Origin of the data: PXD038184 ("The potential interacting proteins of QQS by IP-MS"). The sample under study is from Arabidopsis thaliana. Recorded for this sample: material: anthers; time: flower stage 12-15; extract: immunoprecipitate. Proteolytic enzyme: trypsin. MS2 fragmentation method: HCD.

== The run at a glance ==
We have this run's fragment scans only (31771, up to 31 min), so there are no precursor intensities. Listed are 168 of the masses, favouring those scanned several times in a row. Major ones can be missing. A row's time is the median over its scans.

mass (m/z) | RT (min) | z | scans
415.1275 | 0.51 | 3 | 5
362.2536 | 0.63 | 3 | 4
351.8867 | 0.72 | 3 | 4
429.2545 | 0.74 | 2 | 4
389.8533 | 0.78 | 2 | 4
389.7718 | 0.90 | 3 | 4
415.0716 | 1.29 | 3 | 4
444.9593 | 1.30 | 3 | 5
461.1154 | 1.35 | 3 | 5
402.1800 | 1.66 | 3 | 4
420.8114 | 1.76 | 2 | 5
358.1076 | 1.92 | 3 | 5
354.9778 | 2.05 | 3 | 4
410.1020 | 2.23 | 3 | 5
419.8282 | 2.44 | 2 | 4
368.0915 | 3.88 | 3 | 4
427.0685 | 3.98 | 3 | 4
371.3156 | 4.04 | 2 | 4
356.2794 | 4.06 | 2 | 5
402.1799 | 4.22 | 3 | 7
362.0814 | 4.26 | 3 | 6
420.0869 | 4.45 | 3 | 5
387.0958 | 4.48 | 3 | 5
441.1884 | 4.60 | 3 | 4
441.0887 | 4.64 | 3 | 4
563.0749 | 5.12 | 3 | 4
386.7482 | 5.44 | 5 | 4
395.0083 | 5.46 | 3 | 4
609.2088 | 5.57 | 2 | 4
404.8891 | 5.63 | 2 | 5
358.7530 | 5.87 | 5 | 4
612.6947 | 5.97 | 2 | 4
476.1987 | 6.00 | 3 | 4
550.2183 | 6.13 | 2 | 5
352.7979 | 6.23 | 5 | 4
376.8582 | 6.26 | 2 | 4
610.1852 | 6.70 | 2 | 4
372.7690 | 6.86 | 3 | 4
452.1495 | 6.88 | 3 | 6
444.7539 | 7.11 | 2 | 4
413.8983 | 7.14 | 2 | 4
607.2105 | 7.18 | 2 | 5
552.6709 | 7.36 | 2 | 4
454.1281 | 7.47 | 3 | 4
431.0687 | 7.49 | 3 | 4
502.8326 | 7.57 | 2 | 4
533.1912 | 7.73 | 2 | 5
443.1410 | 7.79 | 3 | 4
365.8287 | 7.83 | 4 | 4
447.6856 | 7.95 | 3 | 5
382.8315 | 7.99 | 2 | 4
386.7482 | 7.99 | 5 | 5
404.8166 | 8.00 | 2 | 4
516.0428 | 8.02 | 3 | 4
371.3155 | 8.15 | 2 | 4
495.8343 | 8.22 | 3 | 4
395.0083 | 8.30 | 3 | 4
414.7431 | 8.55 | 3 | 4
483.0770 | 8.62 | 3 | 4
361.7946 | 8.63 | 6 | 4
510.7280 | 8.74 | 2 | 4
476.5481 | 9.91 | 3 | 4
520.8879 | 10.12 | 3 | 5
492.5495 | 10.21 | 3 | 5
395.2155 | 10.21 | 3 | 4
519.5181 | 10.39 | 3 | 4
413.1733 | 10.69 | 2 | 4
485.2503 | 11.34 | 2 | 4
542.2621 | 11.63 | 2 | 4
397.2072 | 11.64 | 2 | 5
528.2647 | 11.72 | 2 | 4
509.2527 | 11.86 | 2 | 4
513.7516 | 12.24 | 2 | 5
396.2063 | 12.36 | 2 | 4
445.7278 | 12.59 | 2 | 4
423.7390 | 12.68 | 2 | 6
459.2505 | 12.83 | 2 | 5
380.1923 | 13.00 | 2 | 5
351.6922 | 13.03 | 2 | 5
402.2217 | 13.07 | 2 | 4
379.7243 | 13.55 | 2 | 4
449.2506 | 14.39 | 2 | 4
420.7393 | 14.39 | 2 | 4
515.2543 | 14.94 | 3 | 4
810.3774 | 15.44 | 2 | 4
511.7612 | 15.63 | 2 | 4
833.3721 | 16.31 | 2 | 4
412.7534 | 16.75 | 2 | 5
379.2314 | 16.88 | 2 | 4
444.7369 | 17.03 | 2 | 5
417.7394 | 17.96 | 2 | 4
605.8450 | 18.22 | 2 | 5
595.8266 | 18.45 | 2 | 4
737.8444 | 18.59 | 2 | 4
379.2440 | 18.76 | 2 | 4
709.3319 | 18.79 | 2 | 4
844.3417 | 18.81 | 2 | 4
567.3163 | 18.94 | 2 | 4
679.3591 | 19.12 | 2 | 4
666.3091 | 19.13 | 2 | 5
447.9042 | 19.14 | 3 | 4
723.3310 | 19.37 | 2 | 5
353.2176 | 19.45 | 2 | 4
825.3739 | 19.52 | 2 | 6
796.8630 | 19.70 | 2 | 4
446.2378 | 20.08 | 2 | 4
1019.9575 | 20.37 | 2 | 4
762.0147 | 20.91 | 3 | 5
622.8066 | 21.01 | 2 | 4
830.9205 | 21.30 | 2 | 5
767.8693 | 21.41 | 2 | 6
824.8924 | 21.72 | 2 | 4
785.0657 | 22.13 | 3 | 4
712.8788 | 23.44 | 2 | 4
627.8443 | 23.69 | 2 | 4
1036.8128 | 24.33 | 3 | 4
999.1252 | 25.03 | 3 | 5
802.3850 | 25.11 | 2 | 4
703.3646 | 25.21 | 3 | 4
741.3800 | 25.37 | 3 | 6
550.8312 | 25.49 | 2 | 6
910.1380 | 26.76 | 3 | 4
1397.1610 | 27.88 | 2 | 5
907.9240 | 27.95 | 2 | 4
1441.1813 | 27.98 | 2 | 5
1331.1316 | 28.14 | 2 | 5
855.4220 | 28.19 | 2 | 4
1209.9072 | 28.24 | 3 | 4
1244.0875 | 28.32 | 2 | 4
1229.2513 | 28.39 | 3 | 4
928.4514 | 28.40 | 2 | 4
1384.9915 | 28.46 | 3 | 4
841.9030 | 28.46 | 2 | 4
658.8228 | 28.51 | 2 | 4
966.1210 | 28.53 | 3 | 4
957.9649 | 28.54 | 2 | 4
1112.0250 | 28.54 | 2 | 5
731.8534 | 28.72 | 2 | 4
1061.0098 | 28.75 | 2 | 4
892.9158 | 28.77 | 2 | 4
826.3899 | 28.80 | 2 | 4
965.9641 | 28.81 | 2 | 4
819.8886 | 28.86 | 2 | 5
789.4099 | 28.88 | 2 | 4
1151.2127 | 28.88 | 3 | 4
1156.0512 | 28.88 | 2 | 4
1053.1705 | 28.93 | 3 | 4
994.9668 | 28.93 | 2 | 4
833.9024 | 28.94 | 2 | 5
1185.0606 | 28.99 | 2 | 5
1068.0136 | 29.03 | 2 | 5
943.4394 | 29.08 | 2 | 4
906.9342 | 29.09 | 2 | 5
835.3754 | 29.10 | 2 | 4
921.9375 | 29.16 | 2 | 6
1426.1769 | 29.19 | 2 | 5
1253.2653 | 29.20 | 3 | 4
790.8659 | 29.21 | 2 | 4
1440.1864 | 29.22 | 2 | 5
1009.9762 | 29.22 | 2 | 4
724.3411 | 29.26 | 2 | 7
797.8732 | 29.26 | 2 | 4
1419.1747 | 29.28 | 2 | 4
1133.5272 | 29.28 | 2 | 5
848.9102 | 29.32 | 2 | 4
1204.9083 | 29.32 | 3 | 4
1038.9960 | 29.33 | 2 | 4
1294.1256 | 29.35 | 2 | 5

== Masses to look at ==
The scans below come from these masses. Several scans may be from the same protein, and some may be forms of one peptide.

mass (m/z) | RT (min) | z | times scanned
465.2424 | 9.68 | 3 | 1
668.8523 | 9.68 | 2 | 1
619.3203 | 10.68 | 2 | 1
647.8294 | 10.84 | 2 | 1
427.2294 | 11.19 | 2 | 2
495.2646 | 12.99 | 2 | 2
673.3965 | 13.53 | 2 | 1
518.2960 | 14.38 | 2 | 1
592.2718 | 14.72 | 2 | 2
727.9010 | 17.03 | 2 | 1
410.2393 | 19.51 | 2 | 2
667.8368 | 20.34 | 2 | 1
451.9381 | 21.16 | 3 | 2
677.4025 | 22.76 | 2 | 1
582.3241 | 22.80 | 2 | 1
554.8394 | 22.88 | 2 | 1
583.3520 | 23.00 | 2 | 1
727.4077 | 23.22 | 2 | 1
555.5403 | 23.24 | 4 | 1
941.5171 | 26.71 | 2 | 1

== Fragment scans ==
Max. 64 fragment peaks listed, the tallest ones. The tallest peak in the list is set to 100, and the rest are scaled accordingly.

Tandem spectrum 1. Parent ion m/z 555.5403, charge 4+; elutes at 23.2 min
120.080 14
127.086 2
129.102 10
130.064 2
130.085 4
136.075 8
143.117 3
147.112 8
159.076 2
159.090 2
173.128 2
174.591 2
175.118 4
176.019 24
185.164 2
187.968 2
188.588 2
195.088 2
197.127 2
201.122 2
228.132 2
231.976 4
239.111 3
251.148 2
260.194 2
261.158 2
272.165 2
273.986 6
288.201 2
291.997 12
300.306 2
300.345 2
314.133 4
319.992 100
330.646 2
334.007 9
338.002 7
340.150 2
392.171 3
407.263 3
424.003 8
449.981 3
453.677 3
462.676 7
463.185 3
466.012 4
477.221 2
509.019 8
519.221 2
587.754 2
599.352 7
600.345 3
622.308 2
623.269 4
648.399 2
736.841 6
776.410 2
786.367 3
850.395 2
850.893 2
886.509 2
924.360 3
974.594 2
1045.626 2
Best hit: HTHSGGTMDLHALNVQIFIK, probability 0.99
Source protein: Coatomer subunit epsilon-1 (At1g30630, Q9SA78)
Peak identities:
m/z 147.112: y1
m/z 260.194: y2
m/z 407.263: y3
m/z 648.399: y5
m/z 974.594: y8
m/z 1045.626: y9
m/z 239.111: b2
m/z 188.588: b3^2+
m/z 924.360: b9
m/z 462.676: b9^2+
m/z 519.221: b10^2+
m/z 587.754: b11^2+
m/z 392.171: b11^3+
m/z 623.269: b12^2+
m/z 736.841: b14^2+
m/z 786.367: b15^2+
m/z 850.395: b16^2+
m/z 129.102: y1-H2O
m/z 130.085: y1-NH3
m/z 330.646: b7-H2O^2+
m/z 453.677: b9-H2O^2+
m/z 120.080: immonium F
m/z 850.893: b16^2+ M+1

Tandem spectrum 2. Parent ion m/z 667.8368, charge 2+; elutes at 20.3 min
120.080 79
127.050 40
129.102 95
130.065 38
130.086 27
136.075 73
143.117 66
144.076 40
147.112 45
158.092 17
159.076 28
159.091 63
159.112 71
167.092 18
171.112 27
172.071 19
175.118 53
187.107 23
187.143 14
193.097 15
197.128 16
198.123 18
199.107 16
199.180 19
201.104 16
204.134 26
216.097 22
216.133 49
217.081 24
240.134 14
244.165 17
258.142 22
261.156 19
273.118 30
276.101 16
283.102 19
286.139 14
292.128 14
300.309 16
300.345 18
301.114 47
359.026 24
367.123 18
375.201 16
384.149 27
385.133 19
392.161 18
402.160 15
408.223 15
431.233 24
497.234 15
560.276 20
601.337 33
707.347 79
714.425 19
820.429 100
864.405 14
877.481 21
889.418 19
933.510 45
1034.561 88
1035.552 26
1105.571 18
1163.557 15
Best hit: (cam)-NETILFEQQR, probability 0.75 or NE(cam)TILFEQQR, probability 0.10
Source protein: ATP synthase subunit b, chloroplastic (atpF, P56759)
Peak identities, taking the likeliest candidate:
m/z 175.118: y1
m/z 431.233: y3
m/z 560.276: y4
m/z 707.347: y5
m/z 820.429: y6
m/z 933.510: y7
m/z 1034.561: y8
m/z 172.071: b1
m/z 301.114: b2
m/z 402.160: b3
m/z 158.092: y1-NH3
m/z 283.102: b2-H2O
m/z 384.149: b3-H2O
m/z 385.133: b3-NH3
m/z 497.234: b4-H2O
m/z 144.076: a1
m/z 273.118: a2
m/z 120.080: immonium F

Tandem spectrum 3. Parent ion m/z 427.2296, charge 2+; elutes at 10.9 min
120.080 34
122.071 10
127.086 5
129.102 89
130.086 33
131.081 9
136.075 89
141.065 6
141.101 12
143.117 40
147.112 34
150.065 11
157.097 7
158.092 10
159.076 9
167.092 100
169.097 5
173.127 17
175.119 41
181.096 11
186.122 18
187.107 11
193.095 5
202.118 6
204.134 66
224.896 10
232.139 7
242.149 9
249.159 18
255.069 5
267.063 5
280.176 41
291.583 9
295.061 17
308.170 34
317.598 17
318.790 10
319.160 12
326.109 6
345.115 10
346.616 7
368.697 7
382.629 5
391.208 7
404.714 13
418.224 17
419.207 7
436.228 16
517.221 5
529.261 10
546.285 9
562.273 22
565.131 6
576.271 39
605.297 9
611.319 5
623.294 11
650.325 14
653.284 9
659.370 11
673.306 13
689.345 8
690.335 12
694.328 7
Best hit: (cam)-HIQVDGK, probability 0.45 or H(cam)IQVDGK, probability 0.40
Source protein: Small ribosomal subunit protein eS4z (RPS4A, Q93VH9) (or a close relative)
Peak identities, taking the likeliest candidate:
m/z 147.112: y1
m/z 204.134: y2
m/z 319.160: y3
m/z 418.224: y4
m/z 546.285: y5
m/z 659.370: y6
m/z 308.170: b2
m/z 436.228: b3
m/z 650.325: b5
m/z 129.102: y1-H2O
m/z 130.086: y1-NH3
m/z 186.122: y2-H2O
m/z 187.107: y2-NH3
m/z 529.261: y5-NH3
m/z 419.207: b3-NH3
m/z 167.092: a1
m/z 280.176: a2

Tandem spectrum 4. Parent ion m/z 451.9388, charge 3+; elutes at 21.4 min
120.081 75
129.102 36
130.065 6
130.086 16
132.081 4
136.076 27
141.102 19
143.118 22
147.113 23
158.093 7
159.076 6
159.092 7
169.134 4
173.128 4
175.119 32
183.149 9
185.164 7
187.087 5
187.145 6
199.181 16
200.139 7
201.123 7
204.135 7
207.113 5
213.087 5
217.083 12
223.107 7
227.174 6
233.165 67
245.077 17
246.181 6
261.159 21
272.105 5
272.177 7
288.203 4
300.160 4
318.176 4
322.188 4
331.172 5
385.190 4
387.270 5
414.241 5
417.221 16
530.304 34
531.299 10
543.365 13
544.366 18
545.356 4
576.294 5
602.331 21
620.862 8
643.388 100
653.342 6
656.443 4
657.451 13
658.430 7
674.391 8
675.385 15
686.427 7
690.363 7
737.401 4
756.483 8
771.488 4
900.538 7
Best hit: IPDKEILE(cam)IVK, probability 0.30 or IPDKE(cam)ILEIVK, probability 0.10
Source protein: S-adenosylmethionine synthase 4 (METK4, Q9LUT2), if the peptide is right
Peak identities, taking the likeliest candidate:
m/z 147.113: y1
m/z 246.181: y2
m/z 771.488: y6
m/z 900.538: y7
m/z 620.862: y10^2+
m/z 414.241: y10^3+
m/z 129.102: y1-H2O
m/z 130.086: y1-NH3
m/z 183.149: a2

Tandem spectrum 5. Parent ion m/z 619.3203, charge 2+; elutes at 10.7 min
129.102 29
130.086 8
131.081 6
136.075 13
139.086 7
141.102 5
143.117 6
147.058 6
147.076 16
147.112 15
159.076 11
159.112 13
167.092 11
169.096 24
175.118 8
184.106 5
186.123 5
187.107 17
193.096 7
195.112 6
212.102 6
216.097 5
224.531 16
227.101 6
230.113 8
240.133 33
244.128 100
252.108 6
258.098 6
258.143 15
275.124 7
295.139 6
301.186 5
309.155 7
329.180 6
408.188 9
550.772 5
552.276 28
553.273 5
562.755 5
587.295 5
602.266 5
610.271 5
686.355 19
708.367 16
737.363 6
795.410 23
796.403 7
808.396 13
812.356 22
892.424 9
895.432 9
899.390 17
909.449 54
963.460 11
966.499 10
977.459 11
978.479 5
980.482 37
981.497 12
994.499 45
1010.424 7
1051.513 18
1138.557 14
Best hit: VSAANSRPPNPQ, probability 0.99
Source protein: Pyruvate decarboxylase 2 (PDC2, Q9FFT4) (or a close relative)
Peak identities:
m/z 147.076: y1
m/z 244.128: y2
m/z 552.276: y5
m/z 708.367: y6
m/z 795.410: y7
m/z 909.449: y8
m/z 980.482: y9
m/z 1051.513: y10
m/z 1138.557: y11
m/z 187.107: b2
m/z 258.143: b3
m/z 329.180: b4
m/z 686.355: b7
m/z 994.499: b10
m/z 227.101: y2-NH3
m/z 892.424: y8-NH3
m/z 963.460: y9-NH3
m/z 169.096: b2-H2O
m/z 240.133: b3-H2O
m/z 159.112: a2
m/z 301.186: a4
m/z 131.081: int. SA-CO
m/z 159.076: int. SA
m/z 184.106: int. PN-CO
m/z 195.112: int. PP
m/z 212.102: int. PN
m/z 230.113: int. SAA
m/z 309.155: int. PPN

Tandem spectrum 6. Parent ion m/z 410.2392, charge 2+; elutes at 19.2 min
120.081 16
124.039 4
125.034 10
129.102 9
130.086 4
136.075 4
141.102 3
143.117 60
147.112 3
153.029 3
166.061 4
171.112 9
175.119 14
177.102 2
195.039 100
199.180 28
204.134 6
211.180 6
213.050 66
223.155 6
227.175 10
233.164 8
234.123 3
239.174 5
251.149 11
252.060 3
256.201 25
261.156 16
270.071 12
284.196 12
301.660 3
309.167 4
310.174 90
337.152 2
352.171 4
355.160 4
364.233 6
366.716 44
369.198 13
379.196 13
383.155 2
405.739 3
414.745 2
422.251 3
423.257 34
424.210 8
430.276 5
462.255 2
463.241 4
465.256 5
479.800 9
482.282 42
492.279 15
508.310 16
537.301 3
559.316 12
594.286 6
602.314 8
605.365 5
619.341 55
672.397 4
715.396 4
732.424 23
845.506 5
Best hit: FLEAALR, probability 0.75
Source protein: COP9 signalosome complex subunit 4 (CSN4, Q8L5U0) (or a close relative), if the peptide is right
Peak identities:
m/z 175.119: y1
m/z 430.276: y4
m/z 559.316: y5
m/z 672.397: y6
m/z 261.156: b2
m/z 233.164: a2
m/z 120.081: immonium F

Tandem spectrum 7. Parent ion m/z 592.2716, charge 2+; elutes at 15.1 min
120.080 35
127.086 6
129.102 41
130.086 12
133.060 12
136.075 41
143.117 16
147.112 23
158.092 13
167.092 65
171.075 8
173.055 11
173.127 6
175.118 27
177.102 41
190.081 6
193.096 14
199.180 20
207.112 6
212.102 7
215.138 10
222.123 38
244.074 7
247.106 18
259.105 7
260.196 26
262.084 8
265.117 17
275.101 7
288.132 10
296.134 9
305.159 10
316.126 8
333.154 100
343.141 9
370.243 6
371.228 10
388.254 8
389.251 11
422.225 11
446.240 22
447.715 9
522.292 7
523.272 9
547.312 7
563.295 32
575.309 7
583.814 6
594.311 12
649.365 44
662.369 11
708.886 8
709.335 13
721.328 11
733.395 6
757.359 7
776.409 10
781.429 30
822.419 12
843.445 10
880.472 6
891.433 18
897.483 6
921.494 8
Best hit: EYDNVC(pam)TLR, probability 0.90
Source protein: Trifunctional UDP-glucose 4,6-dehydratase/UDP-4-keto-6-deoxy-D-glucose 3,5-epimerase/UDP-4-keto-L-rhamnose-reductase RHM1 (RHM1, Q9SYM5)
Peak identities:
m/z 175.118: y1
m/z 389.251: y3
m/z 563.295: y4
m/z 662.369: y5
m/z 776.409: y6
m/z 891.433: y7
m/z 158.092: y1-NH3
m/z 275.101: b2-H2O
m/z 265.117: a2
m/z 136.075: immonium Y

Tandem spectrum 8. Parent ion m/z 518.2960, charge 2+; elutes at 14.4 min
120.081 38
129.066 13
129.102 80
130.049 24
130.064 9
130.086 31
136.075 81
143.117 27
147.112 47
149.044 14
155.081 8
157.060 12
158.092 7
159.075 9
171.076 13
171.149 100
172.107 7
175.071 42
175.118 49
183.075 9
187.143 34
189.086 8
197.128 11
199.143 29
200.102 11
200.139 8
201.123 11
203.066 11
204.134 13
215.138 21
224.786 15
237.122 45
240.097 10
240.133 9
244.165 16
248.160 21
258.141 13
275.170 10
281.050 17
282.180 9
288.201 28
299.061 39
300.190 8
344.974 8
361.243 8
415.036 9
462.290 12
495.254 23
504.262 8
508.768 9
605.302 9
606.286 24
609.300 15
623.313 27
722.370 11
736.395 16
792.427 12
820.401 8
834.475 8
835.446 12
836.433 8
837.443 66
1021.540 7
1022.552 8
Best hit: VVTIQGYQK, probability 0.99
Source protein: Uncharacterized protein (At1g06260, A0A654E8A8)
Peak identities:
m/z 147.112: y1
m/z 275.170: y2
m/z 495.254: y4
m/z 623.313: y5
m/z 736.395: y6
m/z 837.443: y7
m/z 199.143: b2
m/z 300.190: b3
m/z 129.102: y1-H2O
m/z 130.086: y1-NH3
m/z 258.141: y2-NH3
m/z 606.286: y5-NH3
m/z 282.180: b3-H2O
m/z 171.149: a2
m/z 136.075: immonium Y

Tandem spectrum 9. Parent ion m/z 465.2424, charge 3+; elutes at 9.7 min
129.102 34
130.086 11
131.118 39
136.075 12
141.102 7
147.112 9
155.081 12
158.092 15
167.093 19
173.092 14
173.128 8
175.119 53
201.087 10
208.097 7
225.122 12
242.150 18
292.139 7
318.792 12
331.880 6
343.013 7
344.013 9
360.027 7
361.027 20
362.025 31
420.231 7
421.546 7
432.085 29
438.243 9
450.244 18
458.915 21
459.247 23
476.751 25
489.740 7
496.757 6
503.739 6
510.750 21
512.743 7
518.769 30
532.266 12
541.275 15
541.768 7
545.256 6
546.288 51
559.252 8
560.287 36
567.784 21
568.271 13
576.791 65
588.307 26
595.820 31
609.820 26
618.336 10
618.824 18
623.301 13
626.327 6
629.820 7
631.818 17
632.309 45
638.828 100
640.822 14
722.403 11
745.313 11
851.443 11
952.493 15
Best hit: LQAETEQRPH(cam)K, probability 0.75
Source protein: Probable sucrose-phosphatase 2 (SPP2, Q9SJ66), if the peptide is right
Peak identities:
m/z 147.112: y1
m/z 438.243: y3
m/z 722.403: y5
m/z 851.443: y6
m/z 952.493: y7
m/z 476.751: y7^2+
m/z 541.275: y8^2+
m/z 576.791: y9^2+
m/z 640.822: y10^2+
m/z 242.150: b2
m/z 129.102: y1-H2O
m/z 130.086: y1-NH3
m/z 420.231: y3-H2O
m/z 532.266: y8-H2O^2+
m/z 567.784: y9-H2O^2+
m/z 568.271: y9-NH3^2+
m/z 631.818: y10-H2O^2+
m/z 632.309: y10-NH3^2+
m/z 225.122: b2-NH3

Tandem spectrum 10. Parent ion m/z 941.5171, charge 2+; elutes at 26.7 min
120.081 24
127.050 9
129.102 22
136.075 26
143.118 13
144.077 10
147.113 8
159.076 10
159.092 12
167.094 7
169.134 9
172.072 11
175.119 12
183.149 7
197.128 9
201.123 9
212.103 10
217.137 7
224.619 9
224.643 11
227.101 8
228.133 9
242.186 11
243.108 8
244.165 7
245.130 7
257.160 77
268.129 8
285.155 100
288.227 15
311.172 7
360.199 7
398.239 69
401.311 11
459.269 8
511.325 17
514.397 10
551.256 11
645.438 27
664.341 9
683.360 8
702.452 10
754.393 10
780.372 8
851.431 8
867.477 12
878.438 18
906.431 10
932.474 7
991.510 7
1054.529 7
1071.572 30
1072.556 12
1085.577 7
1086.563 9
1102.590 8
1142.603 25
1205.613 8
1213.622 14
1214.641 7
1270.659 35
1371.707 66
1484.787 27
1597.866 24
Best hit: (cam)-NILITGAAGFIASHVANR, probability 0.85
Source protein: Trifunctional UDP-glucose 4,6-dehydratase/UDP-4-keto-6-deoxy-D-glucose 3,5-epimerase/UDP-4-keto-L-rhamnose-reductase RHM1 (RHM1, Q9SYM5) (or a close relative)
Peak identities:
m/z 175.119: y1
m/z 360.199: y3
m/z 459.269: y4
m/z 683.360: y6
m/z 754.393: y7
m/z 867.477: y8
m/z 1071.572: y10
m/z 1142.603: y11
m/z 1270.659: y13
m/z 1371.707: y14
m/z 1484.787: y15
m/z 1597.866: y16
m/z 172.072: b1
m/z 285.155: b2
m/z 398.239: b3
m/z 511.325: b4
m/z 1054.529: y10-NH3
m/z 268.129: b2-NH3
m/z 144.077: a1
m/z 257.160: a2
m/z 159.076: int. TG
m/z 120.081: immonium F

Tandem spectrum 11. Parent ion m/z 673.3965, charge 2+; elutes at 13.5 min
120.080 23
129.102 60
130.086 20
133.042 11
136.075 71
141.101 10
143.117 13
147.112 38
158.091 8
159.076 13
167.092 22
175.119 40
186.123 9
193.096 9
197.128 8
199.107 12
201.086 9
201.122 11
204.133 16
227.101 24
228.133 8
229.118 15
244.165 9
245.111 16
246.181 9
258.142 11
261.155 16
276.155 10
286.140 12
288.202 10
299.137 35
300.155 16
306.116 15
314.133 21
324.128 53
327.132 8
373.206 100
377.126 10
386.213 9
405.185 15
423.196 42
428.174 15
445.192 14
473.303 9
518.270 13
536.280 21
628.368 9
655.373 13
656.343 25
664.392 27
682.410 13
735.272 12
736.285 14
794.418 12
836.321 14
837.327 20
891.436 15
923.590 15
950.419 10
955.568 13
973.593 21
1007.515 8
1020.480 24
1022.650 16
Best hit: EH(cam)VIKPVIPEK, probability 0.40 or (cam)-EHVIKPVIPEK, probability 0.20 or E(cam)HVIKPVIPEK, probability 0.10
Source protein: S-adenosylmethionine synthase 4 (METK4, Q9LUT2) (or a close relative), if the peptide is right
Peak identities, taking the likeliest candidate:
m/z 147.112: y1
m/z 276.155: y2
m/z 373.206: y3
m/z 682.410: y6
m/z 923.590: y8
m/z 1022.650: y9
m/z 324.128: b2
m/z 423.196: b3
m/z 536.280: b4
m/z 129.102: y1-H2O
m/z 130.086: y1-NH3
m/z 258.142: y2-H2O
m/z 306.116: b2-H2O
m/z 405.185: b3-H2O
m/z 518.270: b4-H2O
m/z 955.568: b8-H2O
m/z 664.392: precursor-H2O^2+

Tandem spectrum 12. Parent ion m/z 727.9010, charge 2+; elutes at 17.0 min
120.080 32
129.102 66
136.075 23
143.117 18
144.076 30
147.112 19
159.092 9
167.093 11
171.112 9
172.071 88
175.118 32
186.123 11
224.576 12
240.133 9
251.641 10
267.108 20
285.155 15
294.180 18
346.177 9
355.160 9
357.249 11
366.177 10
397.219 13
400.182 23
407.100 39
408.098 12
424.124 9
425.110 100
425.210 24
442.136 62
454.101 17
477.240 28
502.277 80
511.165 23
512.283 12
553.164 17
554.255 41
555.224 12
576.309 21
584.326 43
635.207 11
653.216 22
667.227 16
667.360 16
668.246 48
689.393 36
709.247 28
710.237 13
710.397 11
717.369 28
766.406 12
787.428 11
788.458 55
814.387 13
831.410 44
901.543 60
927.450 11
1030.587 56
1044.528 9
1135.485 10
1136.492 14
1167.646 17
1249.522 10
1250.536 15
Best hit: STVHEIVLVGGSTR, probability 0.99
Source protein: Heat shock 70 kDa protein 2 (HSP70-2, P22954)
Peak identities:
m/z 175.118: y1
m/z 477.240: y5
m/z 576.309: y6
m/z 689.393: y7
m/z 788.458: y8
m/z 901.543: y9
m/z 1030.587: y10
m/z 1167.646: y11
m/z 584.326: y11^2+
m/z 425.210: b4
m/z 554.255: b5
m/z 766.406: b7
m/z 397.219: a4
m/z 366.177: int. VHE

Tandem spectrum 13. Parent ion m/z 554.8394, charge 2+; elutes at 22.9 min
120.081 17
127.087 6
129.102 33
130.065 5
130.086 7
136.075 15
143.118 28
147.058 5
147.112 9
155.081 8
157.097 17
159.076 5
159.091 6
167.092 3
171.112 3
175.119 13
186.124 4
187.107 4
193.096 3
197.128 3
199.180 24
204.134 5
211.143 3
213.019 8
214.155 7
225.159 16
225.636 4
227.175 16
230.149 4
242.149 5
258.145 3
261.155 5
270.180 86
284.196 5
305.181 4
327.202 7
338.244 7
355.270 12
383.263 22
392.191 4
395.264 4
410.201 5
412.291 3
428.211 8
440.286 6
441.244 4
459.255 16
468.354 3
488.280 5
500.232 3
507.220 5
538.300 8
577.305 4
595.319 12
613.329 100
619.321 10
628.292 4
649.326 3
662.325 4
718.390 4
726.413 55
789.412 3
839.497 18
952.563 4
Best hit: GVLLIGPPGTGK, probability 0.99
Source protein: ATP-dependent zinc metalloprotease FTSH 2, chloroplastic (FTSH2, O80860)
Peak identities:
m/z 147.112: y1
m/z 204.134: y2
m/z 305.181: y3
m/z 459.255: y5
m/z 613.329: y7
m/z 726.413: y8
m/z 839.497: y9
m/z 157.097: b2
m/z 270.180: b3
m/z 383.263: b4
m/z 130.086: y1-NH3
m/z 186.124: y2-H2O
m/z 187.107: y2-NH3
m/z 441.244: y5-H2O
m/z 538.300: y6-H2O
m/z 595.319: y7-H2O
m/z 129.102: a2
m/z 355.270: a4
m/z 127.087: int. GP-CO
m/z 143.118: int. IG-CO
m/z 155.081: int. GP
m/z 159.076: int. GT
m/z 171.112: int. IG
m/z 199.180: int. LL-CO
m/z 227.175: int. LL
m/z 284.196: int. LIG
m/z 410.201: int. PPGTG

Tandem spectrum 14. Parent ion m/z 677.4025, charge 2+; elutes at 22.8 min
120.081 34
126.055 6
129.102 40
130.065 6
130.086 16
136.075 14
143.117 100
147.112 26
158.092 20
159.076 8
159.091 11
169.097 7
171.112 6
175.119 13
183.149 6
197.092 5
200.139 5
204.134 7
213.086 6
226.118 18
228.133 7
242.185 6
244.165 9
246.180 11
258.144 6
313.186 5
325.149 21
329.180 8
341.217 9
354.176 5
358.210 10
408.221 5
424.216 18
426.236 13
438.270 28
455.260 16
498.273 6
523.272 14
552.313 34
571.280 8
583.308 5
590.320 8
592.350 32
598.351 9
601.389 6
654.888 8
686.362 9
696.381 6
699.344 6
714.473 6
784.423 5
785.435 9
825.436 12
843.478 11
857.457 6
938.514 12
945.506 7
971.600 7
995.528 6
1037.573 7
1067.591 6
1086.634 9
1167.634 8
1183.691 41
Best hit: (cam)-IPDKEILEIVK, probability 0.90
Source protein: S-adenosylmethionine synthase 4 (METK4, Q9LUT2)
Peak identities:
m/z 147.112: y1
m/z 246.180: y2
m/z 601.389: y5
m/z 714.473: y6
m/z 971.600: y8
m/z 1086.634: y9
m/z 1183.691: y10
m/z 592.350: y10^2+
m/z 171.112: b1
m/z 995.528: b8
m/z 498.273: b8^2+
m/z 129.102: y1-H2O
m/z 130.086: y1-NH3
m/z 143.117: a1
m/z 583.308: int. PDKEI

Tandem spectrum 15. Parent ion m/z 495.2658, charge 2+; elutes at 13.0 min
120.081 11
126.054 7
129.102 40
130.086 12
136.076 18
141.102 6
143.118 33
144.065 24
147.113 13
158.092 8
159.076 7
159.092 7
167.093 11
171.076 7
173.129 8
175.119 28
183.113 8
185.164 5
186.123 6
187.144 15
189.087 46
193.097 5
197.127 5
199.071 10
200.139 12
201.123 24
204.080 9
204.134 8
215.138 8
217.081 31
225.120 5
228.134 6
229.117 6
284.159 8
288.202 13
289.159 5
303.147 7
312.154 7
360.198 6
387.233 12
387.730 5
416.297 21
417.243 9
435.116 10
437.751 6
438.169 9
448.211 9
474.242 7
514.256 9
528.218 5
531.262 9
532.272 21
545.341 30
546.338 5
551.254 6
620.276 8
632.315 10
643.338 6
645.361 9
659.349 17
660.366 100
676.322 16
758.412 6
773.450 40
Best hit: DTIDELRK, probability 0.99
Source protein: Probable sucrose-phosphatase 2 (SPP2, Q9SJ66)
Peak identities:
m/z 147.113: y1
m/z 416.297: y3
m/z 545.341: y4
m/z 660.366: y5
m/z 773.450: y6
m/z 387.233: y6^2+
m/z 437.751: y7^2+
m/z 217.081: b2
m/z 129.102: y1-H2O
m/z 130.086: y1-NH3
m/z 643.338: y5-NH3
m/z 199.071: b2-H2O
m/z 312.154: b3-H2O
m/z 189.087: a2

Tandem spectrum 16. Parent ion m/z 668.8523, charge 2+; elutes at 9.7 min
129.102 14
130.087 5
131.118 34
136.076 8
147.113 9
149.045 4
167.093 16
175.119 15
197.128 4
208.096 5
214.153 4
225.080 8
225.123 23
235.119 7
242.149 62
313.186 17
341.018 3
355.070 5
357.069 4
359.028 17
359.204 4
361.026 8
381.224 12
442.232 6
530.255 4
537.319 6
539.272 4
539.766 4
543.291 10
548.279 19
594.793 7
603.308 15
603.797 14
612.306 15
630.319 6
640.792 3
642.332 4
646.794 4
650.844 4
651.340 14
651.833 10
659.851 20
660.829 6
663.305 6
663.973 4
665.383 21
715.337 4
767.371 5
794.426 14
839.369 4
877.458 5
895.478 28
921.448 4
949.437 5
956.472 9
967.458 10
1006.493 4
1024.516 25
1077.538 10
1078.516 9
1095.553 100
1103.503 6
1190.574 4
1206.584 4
Best hit: LQAETEQRPHK, probability 0.99
Source protein: Probable sucrose-phosphatase 2 (SPP2, Q9SJ66)
Peak identities:
m/z 147.113: y1
m/z 381.224: y3
m/z 537.319: y4
m/z 665.383: y5
m/z 794.426: y6
m/z 895.478: y7
m/z 1024.516: y8
m/z 1095.553: y9
m/z 548.279: y9^2+
m/z 612.306: y10^2+
m/z 242.149: b2
m/z 313.186: b3
m/z 442.232: b4
m/z 956.472: b8
m/z 129.102: y1-H2O
m/z 130.087: y1-NH3
m/z 877.458: y7-H2O
m/z 1077.538: y9-H2O
m/z 1078.516: y9-NH3
m/z 539.272: y9-H2O^2+
m/z 539.766: y9-NH3^2+
m/z 1206.584: y10-NH3
m/z 603.308: y10-H2O^2+
m/z 603.797: y10-NH3^2+
m/z 225.123: b2-NH3
m/z 214.153: a2
m/z 659.851: precursor-H2O^2+
m/z 235.119: int. PH

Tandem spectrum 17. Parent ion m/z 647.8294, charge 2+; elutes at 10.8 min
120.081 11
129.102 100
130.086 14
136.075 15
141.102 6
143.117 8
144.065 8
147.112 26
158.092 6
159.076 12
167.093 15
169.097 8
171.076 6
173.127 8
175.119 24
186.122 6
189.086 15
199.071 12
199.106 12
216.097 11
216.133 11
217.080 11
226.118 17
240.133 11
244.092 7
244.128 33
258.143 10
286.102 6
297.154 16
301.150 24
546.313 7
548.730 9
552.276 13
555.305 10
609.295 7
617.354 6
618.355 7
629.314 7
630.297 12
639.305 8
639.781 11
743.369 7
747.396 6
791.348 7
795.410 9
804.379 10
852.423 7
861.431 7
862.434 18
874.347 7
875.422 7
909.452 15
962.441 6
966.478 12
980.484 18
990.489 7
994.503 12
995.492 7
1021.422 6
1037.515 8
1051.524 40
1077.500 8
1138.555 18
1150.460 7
Best hit: (cam)-VSAANSRPPNPQ, probability 0.30
Source protein: Pyruvate decarboxylase 2 (PDC2, Q9FFT4) (or a close relative), if the peptide is right
Peak identities:
m/z 552.276: y5
m/z 795.410: y7
m/z 909.452: y8
m/z 980.484: y9
m/z 1138.555: y11
m/z 244.128: b2
m/z 743.369: b7
m/z 1051.524: b10
m/z 226.118: b2-H2O
m/z 297.154: b3-H2O
m/z 129.102: a1
m/z 216.133: a2
m/z 639.305: precursor-NH3^2+

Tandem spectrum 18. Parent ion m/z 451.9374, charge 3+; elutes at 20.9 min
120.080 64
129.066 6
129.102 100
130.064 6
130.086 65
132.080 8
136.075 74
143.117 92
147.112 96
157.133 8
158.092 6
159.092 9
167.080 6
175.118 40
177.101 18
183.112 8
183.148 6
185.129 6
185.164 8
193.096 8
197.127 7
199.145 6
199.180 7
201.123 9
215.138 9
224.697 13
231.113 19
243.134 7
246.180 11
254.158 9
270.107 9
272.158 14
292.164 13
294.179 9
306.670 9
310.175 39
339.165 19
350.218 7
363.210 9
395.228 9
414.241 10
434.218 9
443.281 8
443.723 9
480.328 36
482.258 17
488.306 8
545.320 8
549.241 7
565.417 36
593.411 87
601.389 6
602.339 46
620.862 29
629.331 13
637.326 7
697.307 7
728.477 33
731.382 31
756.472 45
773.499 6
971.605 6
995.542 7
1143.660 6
The same neutral mass as scan 14, at another charge, but 2 min earlier. A modification may sit on another residue here, which would move the fragments between the two sites. The peaks in common include that scan's b8, y1, y2, y5 and y8.
Best hit: IPD(cam)KEILEIVK, probability 0.55 or IPDKE(cam)ILEIVK, probability 0.15
Source protein: S-adenosylmethionine synthase 4 (METK4, Q9LUT2), if the peptide is right
Peak identities, taking the likeliest candidate:
m/z 147.112: y1
m/z 246.180: y2
m/z 488.306: y4
m/z 601.389: y5
m/z 971.605: y8
m/z 1143.660: y9
m/z 620.862: y10^2+
m/z 414.241: y10^3+
m/z 995.542: b8
m/z 129.102: y1-H2O
m/z 130.086: y1-NH3
m/z 183.148: a2

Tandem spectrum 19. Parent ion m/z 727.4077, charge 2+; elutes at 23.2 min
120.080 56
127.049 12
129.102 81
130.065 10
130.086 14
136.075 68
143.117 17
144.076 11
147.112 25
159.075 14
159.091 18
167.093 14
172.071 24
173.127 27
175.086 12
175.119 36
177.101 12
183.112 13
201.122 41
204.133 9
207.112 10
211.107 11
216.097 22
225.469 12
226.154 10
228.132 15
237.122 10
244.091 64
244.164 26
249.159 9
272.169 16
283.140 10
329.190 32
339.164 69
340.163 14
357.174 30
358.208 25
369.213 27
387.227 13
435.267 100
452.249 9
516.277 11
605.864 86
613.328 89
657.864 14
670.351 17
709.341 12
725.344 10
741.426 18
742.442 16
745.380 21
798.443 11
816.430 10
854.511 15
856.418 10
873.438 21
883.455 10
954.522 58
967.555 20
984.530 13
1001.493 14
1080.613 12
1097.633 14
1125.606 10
Best hit: AD(cam)ILDSALLRPGR, probability 0.25 or (cam)-ADILDSALLRPGR, probability 0.15
Source protein: ATP-dependent zinc metalloprotease FTSH 2, chloroplastic (FTSH2, O80860) (or a close relative), if the peptide is right
Peak identities, taking the likeliest candidate:
m/z 175.119: y1
m/z 329.190: y3
m/z 435.267: y8^2+
m/z 1097.633: y10
m/z 605.864: y11^2+
m/z 244.091: b2
m/z 357.174: b3
m/z 1125.606: b10
m/z 1080.613: y10-NH3
m/z 339.164: b3-H2O
m/z 452.249: b4-H2O
m/z 725.344: b7-H2O
m/z 216.097: a2

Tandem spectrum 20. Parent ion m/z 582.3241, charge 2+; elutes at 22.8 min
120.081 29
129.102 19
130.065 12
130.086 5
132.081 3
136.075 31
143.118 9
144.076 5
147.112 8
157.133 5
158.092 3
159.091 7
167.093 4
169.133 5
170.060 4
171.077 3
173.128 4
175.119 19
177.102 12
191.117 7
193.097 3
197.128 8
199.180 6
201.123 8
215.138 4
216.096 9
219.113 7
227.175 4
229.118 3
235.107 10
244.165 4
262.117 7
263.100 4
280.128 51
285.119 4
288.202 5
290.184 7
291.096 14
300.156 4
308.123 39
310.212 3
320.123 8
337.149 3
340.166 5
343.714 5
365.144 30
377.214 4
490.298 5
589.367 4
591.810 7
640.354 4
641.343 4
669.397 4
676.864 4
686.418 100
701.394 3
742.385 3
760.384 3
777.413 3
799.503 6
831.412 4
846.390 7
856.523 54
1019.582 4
Best hit: (cam)-SYGLPVITTR, probability 0.70
Source protein: Trifunctional UDP-glucose 4,6-dehydratase/UDP-4-keto-6-deoxy-D-glucose 3,5-epimerase/UDP-4-keto-L-rhamnose-reductase RHM1 (RHM1, Q9SYM5) (or a close relative), if the peptide is right
Peak identities:
m/z 175.119: y1
m/z 377.214: y3
m/z 490.298: y4
m/z 589.367: y5
m/z 686.418: y6
m/z 343.714: y6^2+
m/z 799.503: y7
m/z 856.523: y8
m/z 1019.582: y9
m/z 308.123: b2
m/z 365.144: b3
m/z 158.092: y1-NH3
m/z 669.397: y6-NH3
m/z 280.128: a2
m/z 337.149: a3
m/z 169.133: int. PV-CO
m/z 197.128: int. PV
m/z 215.138: int. IT
m/z 310.212: int. LPV
m/z 136.075: immonium Y

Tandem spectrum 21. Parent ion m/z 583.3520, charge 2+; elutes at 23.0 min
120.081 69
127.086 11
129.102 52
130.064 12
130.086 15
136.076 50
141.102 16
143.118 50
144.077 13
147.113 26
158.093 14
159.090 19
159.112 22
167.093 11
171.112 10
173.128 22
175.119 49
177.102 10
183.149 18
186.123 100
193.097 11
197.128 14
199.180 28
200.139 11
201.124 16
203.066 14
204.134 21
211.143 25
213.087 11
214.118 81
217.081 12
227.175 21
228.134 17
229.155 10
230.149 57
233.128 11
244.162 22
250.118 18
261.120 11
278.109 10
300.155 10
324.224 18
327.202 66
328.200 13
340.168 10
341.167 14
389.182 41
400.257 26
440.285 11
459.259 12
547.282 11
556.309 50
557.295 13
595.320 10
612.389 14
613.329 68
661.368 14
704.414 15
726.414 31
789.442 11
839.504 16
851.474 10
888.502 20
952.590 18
Relative to scan 13, this peptide measures about 57.03 Da heavier. The peaks in common include scan 13's y1, y2, y5, y7, y8 and y9. Moved by the same mass: that scan's b2 to 214.118, b3 to 327.202, b4 to 440.285.
Best hit: (cam)-GVLLIGPPGTGK, probability 0.70
Source protein: ATP-dependent zinc metalloprotease FTSH 2, chloroplastic (FTSH2, O80860), if the peptide is right
Peak identities:
m/z 147.113: y1
m/z 204.134: y2
m/z 459.259: y5
m/z 556.309: y6
m/z 613.329: y7
m/z 726.414: y8
m/z 839.504: y9
m/z 952.590: y10
m/z 214.118: b2
m/z 327.202: b3
m/z 440.285: b4
m/z 129.102: y1-H2O
m/z 130.086: y1-NH3
m/z 595.320: y7-H2O
m/z 186.123: a2

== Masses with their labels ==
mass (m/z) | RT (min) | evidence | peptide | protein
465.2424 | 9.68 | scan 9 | LQAETEQRPH(cam)K (uncertain) | SPP2, if the peptide is right
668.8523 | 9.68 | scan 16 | LQAETEQRPHK | SPP2
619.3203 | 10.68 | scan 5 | VSAANSRPPNPQ | PDC2 (or a close relative)
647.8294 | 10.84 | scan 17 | (cam)-VSAANSRPPNPQ (only a guess) | PDC2 (or a close relative), if the peptide is right
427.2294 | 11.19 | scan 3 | (cam)-HIQVDGK (site uncertain) | RPS4A (or a close relative)
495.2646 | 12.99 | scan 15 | DTIDELRK | SPP2
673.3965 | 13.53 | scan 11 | EH(cam)VIKPVIPEK (only a guess) | METK4 (or a close relative), if the peptide is right
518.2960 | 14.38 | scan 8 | VVTIQGYQK | Uncharacterized protein (A0A654E8A8)
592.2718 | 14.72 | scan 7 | EYDNVC(pam)TLR | RHM1
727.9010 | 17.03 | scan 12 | STVHEIVLVGGSTR | HSP70-2
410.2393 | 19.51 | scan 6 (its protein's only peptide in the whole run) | FLEAALR (uncertain) | CSN4 (or a close relative), if the peptide is right (rests on one peptide)
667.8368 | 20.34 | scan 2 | (cam)-NETILFEQQR (site uncertain) | atpF
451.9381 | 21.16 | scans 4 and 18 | IPD(cam)KEILEIVK (uncertain) | METK4, if the peptide is right
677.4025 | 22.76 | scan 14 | (cam)-IPDKEILEIVK | METK4
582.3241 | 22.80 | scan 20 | (cam)-SYGLPVITTR (uncertain) | RHM1 (or a close relative), if the peptide is right
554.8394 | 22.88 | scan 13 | GVLLIGPPGTGK | FTSH2
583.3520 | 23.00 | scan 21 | (cam)-GVLLIGPPGTGK (uncertain) | FTSH2, if the peptide is right
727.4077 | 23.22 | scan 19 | AD(cam)ILDSALLRPGR (only a guess) | FTSH2 (or a close relative), if the peptide is right
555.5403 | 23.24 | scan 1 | HTHSGGTMDLHALNVQIFIK | At1g30630
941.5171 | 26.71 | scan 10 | (cam)-NILITGAAGFIASHVANR | RHM1 (or a close relative)

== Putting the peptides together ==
- Scans 7 and 10: 2 peptides of Trifunctional UDP-glucose 4,6-dehydratase/UDP-4-keto-6-deoxy-D-glucose 3,5-epimerase/UDP-4-keto-L-rhamnose-reductase RHM1 (RHM1, Q9SYM5). These scans cover residues 8-25 and 529-537 of its 669 residues. 1 of the peptides could also come from a close relative. Scan 20 may belong here too.
- Scans 15 and 16: 2 peptides of Probable sucrose-phosphatase 2 (SPP2, Q9SJ66). These scans cover residues 119-129 and 334-341 of its 422 residues. Scan 9 may belong here too.